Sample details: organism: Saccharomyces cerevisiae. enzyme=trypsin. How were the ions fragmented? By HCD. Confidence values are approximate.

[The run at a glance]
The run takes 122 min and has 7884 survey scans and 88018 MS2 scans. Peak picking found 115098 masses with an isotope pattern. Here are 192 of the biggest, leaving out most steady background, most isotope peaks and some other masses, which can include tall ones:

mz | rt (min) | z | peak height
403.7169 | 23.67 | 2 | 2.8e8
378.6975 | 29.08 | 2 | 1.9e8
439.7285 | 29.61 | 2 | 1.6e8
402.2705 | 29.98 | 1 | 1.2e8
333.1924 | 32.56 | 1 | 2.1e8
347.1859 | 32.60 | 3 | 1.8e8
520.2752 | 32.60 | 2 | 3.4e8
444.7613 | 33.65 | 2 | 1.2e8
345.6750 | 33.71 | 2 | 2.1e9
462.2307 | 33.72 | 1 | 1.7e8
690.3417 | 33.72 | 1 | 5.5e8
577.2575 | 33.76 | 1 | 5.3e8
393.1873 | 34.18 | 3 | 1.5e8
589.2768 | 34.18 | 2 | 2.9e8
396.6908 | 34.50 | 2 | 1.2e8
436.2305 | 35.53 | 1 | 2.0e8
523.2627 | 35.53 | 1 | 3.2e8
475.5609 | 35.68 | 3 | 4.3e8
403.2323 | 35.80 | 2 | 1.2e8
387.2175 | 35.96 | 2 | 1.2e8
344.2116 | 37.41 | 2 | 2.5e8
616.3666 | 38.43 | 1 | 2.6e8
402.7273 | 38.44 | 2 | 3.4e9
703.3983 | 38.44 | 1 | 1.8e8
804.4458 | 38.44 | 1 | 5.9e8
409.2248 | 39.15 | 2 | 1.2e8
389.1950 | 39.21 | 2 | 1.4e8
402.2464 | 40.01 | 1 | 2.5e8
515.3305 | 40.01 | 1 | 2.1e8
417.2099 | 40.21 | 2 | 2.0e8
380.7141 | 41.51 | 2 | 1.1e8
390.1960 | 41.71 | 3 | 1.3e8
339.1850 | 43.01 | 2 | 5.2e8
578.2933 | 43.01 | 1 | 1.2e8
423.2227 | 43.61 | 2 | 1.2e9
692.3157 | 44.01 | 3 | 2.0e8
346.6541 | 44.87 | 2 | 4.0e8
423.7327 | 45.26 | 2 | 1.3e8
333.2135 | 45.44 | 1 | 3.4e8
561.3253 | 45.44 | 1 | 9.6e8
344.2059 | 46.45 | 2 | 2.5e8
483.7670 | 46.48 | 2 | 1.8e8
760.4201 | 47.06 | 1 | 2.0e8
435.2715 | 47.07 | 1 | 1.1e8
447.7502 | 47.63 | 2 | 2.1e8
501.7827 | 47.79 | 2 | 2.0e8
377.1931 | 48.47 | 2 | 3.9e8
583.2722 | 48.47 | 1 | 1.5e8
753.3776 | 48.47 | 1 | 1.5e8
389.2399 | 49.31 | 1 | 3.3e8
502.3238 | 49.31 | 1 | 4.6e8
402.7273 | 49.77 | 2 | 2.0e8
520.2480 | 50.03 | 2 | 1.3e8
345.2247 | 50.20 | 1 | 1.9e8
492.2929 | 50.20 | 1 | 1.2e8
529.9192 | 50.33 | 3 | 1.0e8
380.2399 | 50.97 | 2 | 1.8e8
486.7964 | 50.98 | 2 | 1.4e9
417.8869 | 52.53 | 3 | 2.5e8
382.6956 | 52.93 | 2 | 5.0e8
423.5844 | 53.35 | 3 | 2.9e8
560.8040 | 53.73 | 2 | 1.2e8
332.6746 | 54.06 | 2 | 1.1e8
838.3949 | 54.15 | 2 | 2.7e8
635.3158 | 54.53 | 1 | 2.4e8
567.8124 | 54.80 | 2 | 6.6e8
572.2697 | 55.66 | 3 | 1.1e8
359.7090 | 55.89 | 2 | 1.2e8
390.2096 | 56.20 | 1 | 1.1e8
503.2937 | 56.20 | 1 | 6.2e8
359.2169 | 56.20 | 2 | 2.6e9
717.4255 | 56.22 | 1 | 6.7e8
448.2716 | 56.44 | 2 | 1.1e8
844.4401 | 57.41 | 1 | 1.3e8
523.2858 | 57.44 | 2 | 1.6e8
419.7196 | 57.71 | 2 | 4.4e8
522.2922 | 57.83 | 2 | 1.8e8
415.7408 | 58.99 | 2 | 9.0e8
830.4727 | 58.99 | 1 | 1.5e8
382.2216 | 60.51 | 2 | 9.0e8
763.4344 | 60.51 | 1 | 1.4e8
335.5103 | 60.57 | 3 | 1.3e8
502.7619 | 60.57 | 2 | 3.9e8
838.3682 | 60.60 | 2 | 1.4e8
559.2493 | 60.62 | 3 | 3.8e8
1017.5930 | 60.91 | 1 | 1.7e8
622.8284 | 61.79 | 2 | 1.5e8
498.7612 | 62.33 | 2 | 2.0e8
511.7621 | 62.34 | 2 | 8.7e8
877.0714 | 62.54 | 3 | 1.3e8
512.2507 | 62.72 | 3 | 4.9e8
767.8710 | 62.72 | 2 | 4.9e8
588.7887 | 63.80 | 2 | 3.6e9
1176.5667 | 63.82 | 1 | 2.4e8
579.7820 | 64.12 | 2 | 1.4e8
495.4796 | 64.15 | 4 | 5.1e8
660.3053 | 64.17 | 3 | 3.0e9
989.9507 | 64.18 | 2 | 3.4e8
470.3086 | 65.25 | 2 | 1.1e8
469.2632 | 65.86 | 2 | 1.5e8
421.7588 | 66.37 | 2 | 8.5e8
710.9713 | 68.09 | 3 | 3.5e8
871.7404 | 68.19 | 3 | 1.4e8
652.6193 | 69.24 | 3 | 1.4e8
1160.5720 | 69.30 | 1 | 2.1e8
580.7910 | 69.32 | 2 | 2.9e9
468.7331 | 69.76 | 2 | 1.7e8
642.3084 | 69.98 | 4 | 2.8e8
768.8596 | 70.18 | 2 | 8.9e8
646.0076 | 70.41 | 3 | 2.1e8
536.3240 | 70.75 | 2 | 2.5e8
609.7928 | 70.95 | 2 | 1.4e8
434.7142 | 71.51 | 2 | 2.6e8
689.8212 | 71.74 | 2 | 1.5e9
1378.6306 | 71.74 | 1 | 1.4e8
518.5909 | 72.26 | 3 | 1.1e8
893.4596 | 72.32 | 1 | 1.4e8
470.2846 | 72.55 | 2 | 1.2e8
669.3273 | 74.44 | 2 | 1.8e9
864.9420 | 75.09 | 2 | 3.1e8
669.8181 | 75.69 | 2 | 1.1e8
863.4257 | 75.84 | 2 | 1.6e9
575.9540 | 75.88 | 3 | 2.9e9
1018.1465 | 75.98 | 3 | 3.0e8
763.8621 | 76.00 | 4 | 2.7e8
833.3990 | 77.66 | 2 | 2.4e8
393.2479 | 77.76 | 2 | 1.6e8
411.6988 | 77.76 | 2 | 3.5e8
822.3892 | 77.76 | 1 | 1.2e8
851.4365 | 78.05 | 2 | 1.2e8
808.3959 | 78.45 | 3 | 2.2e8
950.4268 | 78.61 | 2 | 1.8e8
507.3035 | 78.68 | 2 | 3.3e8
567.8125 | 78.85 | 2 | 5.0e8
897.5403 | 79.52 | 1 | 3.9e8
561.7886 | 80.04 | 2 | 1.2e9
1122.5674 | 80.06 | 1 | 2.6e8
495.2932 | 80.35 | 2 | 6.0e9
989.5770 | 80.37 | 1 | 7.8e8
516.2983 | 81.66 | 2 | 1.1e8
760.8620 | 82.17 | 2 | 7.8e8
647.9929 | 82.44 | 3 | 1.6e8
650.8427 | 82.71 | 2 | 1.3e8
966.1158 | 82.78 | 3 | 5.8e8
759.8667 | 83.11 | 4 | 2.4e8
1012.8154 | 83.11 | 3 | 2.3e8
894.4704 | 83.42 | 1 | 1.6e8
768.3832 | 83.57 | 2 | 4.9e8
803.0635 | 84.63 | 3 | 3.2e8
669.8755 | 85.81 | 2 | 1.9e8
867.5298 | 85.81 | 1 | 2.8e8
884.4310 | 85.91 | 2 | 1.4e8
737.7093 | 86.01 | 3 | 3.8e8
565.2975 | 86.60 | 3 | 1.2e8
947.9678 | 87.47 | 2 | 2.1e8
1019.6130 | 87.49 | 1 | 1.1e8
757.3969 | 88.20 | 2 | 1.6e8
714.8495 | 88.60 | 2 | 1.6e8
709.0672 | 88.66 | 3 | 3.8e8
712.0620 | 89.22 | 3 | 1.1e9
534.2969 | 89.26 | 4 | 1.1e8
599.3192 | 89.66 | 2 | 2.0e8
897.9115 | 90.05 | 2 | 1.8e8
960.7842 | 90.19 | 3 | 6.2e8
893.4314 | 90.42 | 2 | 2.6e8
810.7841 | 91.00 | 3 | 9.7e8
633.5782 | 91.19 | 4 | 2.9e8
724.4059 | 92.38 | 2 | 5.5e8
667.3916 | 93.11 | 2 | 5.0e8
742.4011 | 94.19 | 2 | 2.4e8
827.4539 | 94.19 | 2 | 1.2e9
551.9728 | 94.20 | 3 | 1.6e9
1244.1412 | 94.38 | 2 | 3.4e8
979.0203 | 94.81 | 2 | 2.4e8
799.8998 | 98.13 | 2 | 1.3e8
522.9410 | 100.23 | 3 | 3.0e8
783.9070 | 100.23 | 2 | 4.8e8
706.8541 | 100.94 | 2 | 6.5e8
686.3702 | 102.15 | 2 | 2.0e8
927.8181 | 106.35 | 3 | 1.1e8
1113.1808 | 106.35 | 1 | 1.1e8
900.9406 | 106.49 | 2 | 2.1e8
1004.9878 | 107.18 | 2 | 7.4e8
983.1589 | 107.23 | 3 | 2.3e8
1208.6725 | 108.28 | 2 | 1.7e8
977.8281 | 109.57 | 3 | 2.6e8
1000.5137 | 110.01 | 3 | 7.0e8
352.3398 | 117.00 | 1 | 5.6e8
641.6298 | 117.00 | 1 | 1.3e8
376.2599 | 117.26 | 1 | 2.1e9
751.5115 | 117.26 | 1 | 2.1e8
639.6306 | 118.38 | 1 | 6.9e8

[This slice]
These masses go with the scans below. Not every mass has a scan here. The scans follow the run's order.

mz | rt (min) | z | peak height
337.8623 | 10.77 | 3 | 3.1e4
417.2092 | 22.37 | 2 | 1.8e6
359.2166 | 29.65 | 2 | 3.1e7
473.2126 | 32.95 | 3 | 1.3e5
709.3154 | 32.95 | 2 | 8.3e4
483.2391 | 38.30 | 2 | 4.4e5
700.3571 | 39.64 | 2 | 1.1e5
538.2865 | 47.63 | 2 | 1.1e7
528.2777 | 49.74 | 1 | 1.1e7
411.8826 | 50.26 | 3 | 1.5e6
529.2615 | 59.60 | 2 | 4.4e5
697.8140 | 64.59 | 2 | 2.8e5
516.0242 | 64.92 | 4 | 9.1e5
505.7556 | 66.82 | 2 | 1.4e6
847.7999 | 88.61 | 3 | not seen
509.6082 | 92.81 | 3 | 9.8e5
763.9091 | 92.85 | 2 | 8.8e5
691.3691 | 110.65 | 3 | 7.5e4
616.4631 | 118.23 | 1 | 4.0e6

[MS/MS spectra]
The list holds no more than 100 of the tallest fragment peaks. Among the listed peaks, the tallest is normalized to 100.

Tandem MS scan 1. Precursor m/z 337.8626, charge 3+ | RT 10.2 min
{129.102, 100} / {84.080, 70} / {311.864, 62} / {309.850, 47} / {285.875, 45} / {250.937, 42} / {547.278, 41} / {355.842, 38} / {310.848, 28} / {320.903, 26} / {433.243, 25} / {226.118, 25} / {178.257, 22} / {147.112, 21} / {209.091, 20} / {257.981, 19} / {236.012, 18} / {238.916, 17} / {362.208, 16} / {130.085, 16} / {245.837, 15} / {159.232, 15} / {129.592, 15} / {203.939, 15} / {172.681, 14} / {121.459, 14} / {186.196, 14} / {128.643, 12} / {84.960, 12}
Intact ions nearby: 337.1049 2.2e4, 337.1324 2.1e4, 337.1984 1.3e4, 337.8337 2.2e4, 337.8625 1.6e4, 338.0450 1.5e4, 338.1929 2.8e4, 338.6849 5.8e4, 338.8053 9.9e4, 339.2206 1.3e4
Proposed peptides: unidentified

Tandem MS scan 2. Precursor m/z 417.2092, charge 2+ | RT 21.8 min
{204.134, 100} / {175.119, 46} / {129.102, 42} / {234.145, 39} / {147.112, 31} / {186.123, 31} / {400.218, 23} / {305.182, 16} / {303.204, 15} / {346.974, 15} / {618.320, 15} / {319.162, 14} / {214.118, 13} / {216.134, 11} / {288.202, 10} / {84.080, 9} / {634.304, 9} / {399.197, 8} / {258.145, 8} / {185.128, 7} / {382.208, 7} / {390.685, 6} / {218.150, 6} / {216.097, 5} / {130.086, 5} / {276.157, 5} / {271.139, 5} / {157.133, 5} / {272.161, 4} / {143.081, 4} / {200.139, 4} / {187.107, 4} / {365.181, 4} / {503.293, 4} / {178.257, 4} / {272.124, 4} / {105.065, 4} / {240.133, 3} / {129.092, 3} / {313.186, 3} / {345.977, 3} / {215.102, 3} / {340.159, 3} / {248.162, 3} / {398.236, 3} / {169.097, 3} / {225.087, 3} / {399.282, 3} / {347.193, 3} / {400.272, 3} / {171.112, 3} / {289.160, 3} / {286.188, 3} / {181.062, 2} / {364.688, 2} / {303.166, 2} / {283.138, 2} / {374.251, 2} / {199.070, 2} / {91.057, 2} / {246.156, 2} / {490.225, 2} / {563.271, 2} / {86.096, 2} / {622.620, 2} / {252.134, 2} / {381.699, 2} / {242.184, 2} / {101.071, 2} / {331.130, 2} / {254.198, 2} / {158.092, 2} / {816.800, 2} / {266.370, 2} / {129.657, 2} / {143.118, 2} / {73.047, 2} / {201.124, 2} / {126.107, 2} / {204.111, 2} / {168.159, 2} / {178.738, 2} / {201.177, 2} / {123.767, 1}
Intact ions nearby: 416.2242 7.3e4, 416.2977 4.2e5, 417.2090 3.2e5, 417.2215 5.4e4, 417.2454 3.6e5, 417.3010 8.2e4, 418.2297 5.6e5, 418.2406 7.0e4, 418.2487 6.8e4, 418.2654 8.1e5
Proposed peptides:
  SQDEARK, tentative
Fragment assignments:
  147.112 y1
  374.251 y3
  503.293 y4
  618.320 y5
  216.097 b2
  129.102 y1-H2O
  130.086 y1-NH3
  286.188 y2-NH3
  364.688 y6-H2O++
  365.181 y6-NH3++
  199.070 b2-NH3
  84.080 immonium K-NH3
  101.071 immonium Q

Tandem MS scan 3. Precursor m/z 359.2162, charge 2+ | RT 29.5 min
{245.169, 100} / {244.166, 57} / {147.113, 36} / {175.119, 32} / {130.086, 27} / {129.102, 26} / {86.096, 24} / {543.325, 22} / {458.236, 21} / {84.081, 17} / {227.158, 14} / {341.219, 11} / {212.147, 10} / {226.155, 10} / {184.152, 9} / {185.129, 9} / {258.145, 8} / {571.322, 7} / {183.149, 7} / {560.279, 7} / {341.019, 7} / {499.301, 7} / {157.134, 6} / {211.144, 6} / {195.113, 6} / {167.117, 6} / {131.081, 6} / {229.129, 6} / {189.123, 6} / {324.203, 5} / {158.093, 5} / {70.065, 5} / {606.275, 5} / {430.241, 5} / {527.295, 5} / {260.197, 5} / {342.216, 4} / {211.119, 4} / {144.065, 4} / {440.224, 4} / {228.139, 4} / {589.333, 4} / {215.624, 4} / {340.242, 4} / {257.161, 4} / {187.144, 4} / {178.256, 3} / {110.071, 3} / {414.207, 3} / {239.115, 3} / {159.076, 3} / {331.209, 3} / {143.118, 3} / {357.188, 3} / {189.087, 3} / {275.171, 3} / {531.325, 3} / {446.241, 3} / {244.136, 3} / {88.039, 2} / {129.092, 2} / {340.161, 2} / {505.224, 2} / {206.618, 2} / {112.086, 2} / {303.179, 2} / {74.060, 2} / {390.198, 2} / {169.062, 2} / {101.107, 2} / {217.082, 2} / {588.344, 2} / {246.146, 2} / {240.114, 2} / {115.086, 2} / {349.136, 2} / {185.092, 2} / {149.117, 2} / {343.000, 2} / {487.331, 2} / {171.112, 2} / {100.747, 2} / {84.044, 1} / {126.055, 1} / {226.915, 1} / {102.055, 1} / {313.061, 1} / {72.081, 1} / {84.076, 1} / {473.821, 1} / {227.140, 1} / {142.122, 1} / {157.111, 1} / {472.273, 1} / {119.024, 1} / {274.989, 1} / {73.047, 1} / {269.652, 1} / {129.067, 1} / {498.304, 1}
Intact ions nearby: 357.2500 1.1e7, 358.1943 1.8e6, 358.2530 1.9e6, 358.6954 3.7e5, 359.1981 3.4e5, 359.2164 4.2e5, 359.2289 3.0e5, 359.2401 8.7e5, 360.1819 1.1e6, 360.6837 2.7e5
Proposed peptides: no confident match

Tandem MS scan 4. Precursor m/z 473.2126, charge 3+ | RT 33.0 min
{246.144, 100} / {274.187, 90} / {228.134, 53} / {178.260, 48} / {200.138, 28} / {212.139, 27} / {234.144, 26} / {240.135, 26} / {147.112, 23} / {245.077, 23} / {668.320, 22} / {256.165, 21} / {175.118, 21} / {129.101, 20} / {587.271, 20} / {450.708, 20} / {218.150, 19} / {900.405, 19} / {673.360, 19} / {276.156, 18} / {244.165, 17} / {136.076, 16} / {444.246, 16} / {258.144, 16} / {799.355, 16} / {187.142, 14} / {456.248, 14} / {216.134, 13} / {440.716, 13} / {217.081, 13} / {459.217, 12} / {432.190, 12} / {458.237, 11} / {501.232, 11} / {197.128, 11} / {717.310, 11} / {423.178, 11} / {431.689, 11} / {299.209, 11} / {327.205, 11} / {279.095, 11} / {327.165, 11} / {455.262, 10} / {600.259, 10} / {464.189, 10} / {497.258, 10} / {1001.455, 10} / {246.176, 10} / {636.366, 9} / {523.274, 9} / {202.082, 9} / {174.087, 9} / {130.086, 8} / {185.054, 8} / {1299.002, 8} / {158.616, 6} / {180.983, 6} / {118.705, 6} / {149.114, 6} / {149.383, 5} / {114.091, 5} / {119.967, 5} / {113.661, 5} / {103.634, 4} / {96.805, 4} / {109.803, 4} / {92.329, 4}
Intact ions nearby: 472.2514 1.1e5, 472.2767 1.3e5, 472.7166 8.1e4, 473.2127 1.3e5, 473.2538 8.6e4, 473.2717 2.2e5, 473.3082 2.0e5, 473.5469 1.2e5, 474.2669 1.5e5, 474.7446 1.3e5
Proposed peptides:
  NSNTTTMGNHNAR, good
Fragment assignments:
  175.118 y1
  497.258 y4
  668.320 y6
  799.355 y7
  900.405 y8
  450.708 y8++
  1001.455 y9
  501.232 y9++
  202.082 b2
  600.259 y11-NH3++
  185.054 b2-NH3
  174.087 a2

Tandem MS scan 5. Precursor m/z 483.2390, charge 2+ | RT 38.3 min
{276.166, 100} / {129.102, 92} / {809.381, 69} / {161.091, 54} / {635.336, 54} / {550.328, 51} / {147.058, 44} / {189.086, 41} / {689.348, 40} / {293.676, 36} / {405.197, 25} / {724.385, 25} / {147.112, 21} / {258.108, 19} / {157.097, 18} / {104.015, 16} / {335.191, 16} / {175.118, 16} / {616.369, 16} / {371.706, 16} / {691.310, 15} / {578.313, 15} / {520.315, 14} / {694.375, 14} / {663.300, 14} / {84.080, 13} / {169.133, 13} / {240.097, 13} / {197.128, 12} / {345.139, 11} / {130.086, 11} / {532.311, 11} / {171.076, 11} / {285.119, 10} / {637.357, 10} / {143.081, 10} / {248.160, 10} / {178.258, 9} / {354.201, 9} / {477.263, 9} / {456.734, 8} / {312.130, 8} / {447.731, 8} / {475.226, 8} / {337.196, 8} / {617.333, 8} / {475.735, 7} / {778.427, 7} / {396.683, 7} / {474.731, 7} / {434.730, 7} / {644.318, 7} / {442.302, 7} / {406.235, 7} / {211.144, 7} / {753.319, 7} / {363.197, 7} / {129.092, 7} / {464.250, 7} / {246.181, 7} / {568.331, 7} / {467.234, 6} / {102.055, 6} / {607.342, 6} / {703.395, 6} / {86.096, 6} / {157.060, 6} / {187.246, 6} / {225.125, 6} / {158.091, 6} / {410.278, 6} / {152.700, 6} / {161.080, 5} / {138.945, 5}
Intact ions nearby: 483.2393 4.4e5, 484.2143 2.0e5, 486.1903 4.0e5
Proposed peptides:
  GVC[+71.0371]GTAASTK, good
Fragment assignments:
  147.112 y1
  248.160 y2
  335.191 y3
  477.263 y5
  578.313 y6
  635.336 y7
  809.381 y8
  405.197 y8++
  157.097 b2
  130.086 y1-NH3
  396.683 y8-NH3++
  129.102 a2
  474.731 precursor-NH3++
  84.080 immonium K-NH3

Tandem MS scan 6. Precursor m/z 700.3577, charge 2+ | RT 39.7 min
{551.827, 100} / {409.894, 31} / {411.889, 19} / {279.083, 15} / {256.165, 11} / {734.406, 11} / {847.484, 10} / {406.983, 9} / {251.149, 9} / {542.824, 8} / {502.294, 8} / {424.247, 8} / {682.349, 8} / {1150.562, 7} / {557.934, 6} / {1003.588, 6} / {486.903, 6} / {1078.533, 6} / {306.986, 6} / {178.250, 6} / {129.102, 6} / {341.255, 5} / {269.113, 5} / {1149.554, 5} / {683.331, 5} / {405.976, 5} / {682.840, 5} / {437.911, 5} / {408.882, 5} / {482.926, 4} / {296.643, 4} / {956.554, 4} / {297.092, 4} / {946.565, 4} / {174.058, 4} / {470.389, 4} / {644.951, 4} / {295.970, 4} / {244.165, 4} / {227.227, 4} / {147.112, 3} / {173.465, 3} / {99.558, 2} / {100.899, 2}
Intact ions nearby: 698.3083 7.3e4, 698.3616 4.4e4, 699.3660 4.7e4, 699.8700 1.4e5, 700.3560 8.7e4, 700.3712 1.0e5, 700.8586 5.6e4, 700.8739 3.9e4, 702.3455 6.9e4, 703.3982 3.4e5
Proposed peptides:
  LHATTDEEVKEK, good
Fragment assignments:
  147.112 y1
  1078.533 y9
  1149.554 y10
  251.149 b2
  129.102 y1-H2O
  1150.562 y10 13C

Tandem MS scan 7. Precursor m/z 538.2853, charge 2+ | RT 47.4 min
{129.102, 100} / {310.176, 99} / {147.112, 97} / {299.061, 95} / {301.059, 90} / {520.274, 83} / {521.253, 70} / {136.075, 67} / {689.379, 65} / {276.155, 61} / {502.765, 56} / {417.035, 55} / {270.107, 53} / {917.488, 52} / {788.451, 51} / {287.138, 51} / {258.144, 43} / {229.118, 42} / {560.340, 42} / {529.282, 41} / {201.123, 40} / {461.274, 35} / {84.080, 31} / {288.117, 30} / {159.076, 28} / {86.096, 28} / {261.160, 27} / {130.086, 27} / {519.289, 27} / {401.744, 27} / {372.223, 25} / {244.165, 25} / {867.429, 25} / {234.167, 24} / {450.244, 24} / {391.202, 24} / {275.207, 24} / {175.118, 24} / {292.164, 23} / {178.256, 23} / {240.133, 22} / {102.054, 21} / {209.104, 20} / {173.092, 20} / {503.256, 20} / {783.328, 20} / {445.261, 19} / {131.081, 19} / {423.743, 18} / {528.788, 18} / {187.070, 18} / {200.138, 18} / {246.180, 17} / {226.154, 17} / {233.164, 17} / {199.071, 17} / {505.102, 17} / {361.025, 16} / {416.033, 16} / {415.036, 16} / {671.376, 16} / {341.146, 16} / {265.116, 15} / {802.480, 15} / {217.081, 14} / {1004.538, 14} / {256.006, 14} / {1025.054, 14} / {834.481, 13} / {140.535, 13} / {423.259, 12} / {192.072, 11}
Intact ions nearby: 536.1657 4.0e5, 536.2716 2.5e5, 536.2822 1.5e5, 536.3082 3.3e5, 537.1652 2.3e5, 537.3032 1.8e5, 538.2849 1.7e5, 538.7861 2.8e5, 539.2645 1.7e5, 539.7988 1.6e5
Proposed peptides:
  ASEVEVGEKK, firm
Fragment assignments:
  147.112 y1
  275.207 y2
  461.274 y4
  560.340 y5
  689.379 y6
  788.451 y7
  917.488 y8
  1004.538 y9
  502.765 y9++
  159.076 b2
  288.117 b3
  129.102 y1-H2O
  130.086 y1-NH3
  671.376 y6-H2O
  450.244 y8-H2O++
  270.107 b3-H2O
  131.081 a2
  529.282 precursor-H2O++
  84.080 immonium K-NH3
  102.054 immonium E

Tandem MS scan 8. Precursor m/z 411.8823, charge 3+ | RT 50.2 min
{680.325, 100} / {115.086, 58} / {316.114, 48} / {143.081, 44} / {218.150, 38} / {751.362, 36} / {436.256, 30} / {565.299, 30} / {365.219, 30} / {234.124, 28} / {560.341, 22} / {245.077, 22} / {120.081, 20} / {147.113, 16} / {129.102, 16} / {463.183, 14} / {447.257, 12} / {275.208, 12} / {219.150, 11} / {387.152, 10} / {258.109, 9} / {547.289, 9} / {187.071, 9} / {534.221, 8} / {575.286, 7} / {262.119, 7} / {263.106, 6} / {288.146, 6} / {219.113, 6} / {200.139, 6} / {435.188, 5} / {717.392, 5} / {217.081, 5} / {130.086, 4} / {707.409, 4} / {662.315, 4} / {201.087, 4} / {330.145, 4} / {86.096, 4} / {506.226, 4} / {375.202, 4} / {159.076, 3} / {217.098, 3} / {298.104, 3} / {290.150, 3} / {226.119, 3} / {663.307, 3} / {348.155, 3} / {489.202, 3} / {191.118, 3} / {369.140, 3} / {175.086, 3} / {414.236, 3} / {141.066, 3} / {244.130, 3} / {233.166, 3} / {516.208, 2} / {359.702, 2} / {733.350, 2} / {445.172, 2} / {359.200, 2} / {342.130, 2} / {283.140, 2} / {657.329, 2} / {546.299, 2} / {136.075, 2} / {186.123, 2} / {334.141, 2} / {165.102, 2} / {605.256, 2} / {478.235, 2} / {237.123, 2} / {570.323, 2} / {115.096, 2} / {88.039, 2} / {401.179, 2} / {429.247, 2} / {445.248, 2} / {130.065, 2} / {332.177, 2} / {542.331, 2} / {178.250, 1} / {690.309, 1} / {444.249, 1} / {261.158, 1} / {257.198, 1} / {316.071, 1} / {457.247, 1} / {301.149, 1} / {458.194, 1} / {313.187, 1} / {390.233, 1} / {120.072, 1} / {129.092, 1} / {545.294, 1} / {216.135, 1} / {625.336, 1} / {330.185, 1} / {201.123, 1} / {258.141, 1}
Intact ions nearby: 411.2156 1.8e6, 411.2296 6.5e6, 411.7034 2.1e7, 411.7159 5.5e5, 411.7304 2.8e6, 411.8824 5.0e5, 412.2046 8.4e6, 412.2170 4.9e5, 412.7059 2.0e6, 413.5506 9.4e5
Proposed peptides: unassigned

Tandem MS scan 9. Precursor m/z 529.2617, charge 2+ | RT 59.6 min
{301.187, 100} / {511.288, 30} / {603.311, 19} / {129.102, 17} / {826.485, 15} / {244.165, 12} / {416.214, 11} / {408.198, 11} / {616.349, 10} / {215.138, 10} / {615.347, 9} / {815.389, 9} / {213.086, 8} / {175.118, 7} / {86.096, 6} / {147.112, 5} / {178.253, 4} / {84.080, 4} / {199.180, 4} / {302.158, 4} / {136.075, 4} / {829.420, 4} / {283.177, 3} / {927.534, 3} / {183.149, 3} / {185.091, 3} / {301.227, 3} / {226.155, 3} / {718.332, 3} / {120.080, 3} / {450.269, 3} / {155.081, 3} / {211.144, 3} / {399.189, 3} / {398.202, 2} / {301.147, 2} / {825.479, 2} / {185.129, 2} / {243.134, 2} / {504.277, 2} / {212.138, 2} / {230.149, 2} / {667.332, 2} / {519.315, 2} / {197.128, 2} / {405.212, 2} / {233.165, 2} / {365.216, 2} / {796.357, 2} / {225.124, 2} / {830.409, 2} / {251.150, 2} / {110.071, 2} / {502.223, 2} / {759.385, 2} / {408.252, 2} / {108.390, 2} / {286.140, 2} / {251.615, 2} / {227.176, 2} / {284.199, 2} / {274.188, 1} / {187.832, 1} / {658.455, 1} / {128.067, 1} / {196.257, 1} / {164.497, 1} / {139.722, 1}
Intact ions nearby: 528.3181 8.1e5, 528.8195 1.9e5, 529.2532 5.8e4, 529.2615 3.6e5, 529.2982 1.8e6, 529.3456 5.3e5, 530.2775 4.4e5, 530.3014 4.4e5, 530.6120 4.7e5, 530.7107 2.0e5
Proposed peptides:
  ELPDPTTER, fair
Fragment assignments:
  175.118 y1
  405.212 y3
  603.311 y5
  302.158 y5++
  718.332 y6
  815.389 y7
  408.198 y7++
  243.134 b2
  399.189 y7-H2O++
  225.124 b2-H2O
  215.138 a2
  86.096 immonium L/I

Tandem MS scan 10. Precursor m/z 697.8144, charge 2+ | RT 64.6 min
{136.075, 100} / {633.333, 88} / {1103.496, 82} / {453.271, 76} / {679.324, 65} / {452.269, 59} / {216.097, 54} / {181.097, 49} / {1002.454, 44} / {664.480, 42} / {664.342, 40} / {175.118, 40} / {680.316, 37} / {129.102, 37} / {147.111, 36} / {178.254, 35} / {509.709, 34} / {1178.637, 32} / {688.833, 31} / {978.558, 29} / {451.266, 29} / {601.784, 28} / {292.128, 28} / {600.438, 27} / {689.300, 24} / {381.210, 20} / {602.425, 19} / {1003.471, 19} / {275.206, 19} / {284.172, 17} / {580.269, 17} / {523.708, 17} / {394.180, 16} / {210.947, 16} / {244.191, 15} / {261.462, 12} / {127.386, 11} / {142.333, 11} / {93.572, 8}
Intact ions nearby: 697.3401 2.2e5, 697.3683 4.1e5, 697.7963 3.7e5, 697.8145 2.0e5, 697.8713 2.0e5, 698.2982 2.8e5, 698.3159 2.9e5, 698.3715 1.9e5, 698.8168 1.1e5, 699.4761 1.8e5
Proposed peptides:
  YQTTNENYSFK, fair
Fragment assignments:
  147.111 y1
  381.210 y3
  394.180 y6++
  1002.454 y8
  1103.496 y9
  292.128 b2
  129.102 y1-H2O
  689.300 precursor-NH3++
  136.075 immonium Y

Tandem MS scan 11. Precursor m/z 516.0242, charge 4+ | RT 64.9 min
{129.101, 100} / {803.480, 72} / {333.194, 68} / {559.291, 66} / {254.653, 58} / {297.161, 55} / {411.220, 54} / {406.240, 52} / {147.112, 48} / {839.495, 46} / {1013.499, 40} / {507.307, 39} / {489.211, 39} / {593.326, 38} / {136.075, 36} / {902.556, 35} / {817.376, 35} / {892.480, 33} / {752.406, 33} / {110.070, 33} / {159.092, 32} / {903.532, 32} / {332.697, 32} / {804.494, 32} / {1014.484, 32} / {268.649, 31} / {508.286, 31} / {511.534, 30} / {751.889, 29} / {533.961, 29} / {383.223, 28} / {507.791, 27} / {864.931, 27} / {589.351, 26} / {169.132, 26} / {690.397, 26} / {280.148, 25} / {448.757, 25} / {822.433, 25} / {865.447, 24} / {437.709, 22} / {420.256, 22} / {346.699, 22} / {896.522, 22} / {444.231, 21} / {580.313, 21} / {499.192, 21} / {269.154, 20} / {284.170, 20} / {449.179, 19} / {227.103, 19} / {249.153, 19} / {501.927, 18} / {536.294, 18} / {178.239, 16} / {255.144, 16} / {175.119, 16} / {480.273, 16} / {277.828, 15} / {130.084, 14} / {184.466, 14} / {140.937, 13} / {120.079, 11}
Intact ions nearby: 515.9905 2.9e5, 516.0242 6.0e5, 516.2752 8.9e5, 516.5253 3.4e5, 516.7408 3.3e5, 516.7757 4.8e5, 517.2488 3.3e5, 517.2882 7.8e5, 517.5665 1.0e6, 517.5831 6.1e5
Proposed peptides:
  LREHGVEVKPVEEPEWK, firm
Fragment assignments:
  147.112 y1
  333.194 y2
  559.291 y4
  280.148 y4++
  817.376 y6
  1013.499 y8
  536.294 b4
  268.649 b4++
  593.326 b5
  297.161 b5++
  346.699 b6++
  411.220 b7++
  751.889 b13++
  533.961 b14+++
  129.101 y1-H2O
  130.084 y1-NH3
  444.231 y3-H2O
  110.070 immonium H
  159.092 immonium W

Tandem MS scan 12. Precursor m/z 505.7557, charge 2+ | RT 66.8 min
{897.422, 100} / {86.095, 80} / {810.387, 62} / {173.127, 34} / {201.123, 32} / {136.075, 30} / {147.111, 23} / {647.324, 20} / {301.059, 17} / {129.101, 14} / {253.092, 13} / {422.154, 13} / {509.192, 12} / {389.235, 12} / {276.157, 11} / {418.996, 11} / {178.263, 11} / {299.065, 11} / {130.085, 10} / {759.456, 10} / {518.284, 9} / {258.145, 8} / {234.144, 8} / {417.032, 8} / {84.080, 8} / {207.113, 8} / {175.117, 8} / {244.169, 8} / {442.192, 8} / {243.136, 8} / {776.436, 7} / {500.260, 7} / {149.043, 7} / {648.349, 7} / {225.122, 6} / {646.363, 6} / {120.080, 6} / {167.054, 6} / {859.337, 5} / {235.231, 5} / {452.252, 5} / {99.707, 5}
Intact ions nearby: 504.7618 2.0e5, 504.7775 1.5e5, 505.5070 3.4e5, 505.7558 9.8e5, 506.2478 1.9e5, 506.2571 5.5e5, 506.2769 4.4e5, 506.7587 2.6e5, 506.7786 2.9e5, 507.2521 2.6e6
Proposed peptides:
  ISYEEIEK, firm
Fragment assignments:
  147.111 y1
  276.157 y2
  389.235 y3
  518.284 y4
  647.324 y5
  810.387 y6
  897.422 y7
  201.123 b2
  129.101 y1-H2O
  130.085 y1-NH3
  258.145 y2-H2O
  173.127 a2
  225.122 internal-EI-H2O
  243.136 internal-EI
  422.154 internal-YEE
  84.080 immonium K-NH3
  86.095 immonium L/I
  136.075 immonium Y

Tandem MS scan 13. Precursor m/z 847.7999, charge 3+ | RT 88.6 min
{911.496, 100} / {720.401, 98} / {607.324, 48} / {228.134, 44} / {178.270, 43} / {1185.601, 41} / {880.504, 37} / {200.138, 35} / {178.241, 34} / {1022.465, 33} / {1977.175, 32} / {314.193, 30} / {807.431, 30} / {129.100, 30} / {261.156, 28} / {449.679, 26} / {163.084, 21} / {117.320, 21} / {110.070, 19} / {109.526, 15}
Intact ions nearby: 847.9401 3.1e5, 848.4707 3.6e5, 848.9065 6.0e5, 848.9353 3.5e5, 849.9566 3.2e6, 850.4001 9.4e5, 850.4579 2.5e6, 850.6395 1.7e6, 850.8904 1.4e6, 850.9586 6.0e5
Proposed peptides:
  NIIHELPPTNQVLSLHTM[+15.9949]LLNK, tentative
Fragment assignments:
  261.156 y2
  911.496 y16++
  228.134 b2
  607.324 b5
  720.401 b6
  200.138 a2
  110.070 immonium H

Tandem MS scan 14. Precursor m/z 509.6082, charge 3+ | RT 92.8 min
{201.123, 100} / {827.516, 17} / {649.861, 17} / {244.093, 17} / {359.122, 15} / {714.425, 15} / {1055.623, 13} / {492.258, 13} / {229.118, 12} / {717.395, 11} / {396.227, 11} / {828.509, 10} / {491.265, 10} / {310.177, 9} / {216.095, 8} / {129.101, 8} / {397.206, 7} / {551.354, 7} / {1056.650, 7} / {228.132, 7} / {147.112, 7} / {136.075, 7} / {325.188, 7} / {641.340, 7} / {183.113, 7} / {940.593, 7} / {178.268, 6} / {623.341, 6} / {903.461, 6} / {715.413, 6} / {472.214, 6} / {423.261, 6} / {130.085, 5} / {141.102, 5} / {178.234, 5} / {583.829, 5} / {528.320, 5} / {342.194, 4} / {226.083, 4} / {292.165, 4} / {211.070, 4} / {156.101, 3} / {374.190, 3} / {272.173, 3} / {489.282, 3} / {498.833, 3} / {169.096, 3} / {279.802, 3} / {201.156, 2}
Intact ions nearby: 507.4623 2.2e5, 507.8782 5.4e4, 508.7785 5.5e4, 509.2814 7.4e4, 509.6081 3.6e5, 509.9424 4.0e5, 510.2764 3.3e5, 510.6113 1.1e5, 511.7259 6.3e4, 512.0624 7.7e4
Proposed peptides:
  DINEDILYKIYK, firm
Fragment assignments:
  147.112 y1
  310.177 y2
  423.261 y3
  551.354 y4
  714.425 y5
  827.516 y6
  940.593 y7
  1055.623 y8
  528.320 y8++
  649.861 y10++
  229.118 b2
  472.214 b4
  129.101 y1-H2O
  130.085 y1-NH3
  292.165 y2-H2O
  583.829 y9-H2O++
  641.340 y10-NH3++
  201.123 a2
  226.083 internal-NE-H2O
  244.093 internal-NE
  359.122 internal-NED
  136.075 immonium Y

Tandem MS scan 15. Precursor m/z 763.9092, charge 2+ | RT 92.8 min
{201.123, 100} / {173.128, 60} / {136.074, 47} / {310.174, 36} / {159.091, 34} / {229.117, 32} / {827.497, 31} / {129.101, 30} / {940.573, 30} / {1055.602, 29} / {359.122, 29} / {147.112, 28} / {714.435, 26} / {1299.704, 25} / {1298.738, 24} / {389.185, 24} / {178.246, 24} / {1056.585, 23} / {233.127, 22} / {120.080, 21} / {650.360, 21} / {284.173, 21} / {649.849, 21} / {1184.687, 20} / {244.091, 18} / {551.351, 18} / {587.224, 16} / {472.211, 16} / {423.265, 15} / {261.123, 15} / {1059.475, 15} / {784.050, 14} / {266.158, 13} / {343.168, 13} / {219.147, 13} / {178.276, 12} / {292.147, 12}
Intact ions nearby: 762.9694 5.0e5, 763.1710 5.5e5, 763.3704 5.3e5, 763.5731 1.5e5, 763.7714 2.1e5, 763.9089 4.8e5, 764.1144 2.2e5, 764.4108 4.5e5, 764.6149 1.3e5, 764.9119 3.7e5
The same neutral mass as scan 14, at another charge and at about the same time. Shared peaks include that scan's y1, y2, y3, y4, y6, y7, y8 and y10++.
Proposed peptides:
  DINEDILYKIYK, firm
Fragment assignments:
  147.112 y1
  310.174 y2
  423.265 y3
  551.351 y4
  827.497 y6
  940.573 y7
  1055.602 y8
  649.849 y10++
  229.117 b2
  587.224 b5
  129.101 y1-H2O
  201.123 a2
  244.091 internal-NE
  136.074 immonium Y

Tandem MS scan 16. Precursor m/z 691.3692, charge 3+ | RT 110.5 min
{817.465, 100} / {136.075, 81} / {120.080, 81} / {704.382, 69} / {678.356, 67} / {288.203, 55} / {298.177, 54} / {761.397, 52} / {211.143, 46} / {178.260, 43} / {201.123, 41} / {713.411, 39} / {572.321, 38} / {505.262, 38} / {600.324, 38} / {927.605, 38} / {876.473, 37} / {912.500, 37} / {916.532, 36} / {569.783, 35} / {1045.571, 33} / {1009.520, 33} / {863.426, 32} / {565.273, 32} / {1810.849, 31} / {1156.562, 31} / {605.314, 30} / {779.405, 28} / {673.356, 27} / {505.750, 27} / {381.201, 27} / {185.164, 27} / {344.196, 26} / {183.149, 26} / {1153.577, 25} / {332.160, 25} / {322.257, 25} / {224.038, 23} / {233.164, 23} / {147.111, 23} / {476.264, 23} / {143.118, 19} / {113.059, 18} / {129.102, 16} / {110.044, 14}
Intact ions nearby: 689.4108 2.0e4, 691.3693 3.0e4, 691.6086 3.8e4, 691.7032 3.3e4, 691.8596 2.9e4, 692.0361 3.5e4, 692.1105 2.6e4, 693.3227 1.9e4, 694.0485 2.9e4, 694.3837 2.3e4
Proposed peptides:
  HNELALTFTEVIVEDLTK, firm
Fragment assignments:
  147.111 y1
  476.264 y4
  605.314 y5
  704.382 y6
  817.465 y7
  916.532 y8
  1045.571 y9
  565.273 b5
  678.356 b6
  779.405 b7
  1156.562 b10
  129.102 y1-H2O
  761.397 b7-H2O
  381.201 b7-H2O++
  1009.520 b9-H2O
  505.262 b9-H2O++
  505.750 b9-NH3++
  569.783 b10-H2O++
  120.080 immonium F

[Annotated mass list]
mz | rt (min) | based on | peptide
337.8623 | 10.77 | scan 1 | unlabelled
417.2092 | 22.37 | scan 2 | SQDEARK (uncertain)
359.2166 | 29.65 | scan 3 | unlabelled
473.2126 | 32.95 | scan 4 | NSNTTTMGNHNAR
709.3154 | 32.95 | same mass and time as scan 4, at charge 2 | NSNTTTMGNHNAR
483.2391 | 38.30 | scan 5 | GVC[+71.0371]GTAASTK
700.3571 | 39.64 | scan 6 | LHATTDEEVKEK
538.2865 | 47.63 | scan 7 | ASEVEVGEKK
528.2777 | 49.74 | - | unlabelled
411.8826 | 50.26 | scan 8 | unlabelled
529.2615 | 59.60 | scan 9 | ELPDPTTER (uncertain)
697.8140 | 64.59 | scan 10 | YQTTNENYSFK (uncertain)
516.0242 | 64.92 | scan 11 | LREHGVEVKPVEEPEWK
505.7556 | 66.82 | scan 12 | ISYEEIEK
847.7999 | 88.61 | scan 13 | NIIHELPPTNQVLSLHTM[+15.9949]LLNK (uncertain)
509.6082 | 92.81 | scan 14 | DINEDILYKIYK
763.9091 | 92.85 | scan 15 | DINEDILYKIYK
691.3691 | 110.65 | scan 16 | HNELALTFTEVIVEDLTK
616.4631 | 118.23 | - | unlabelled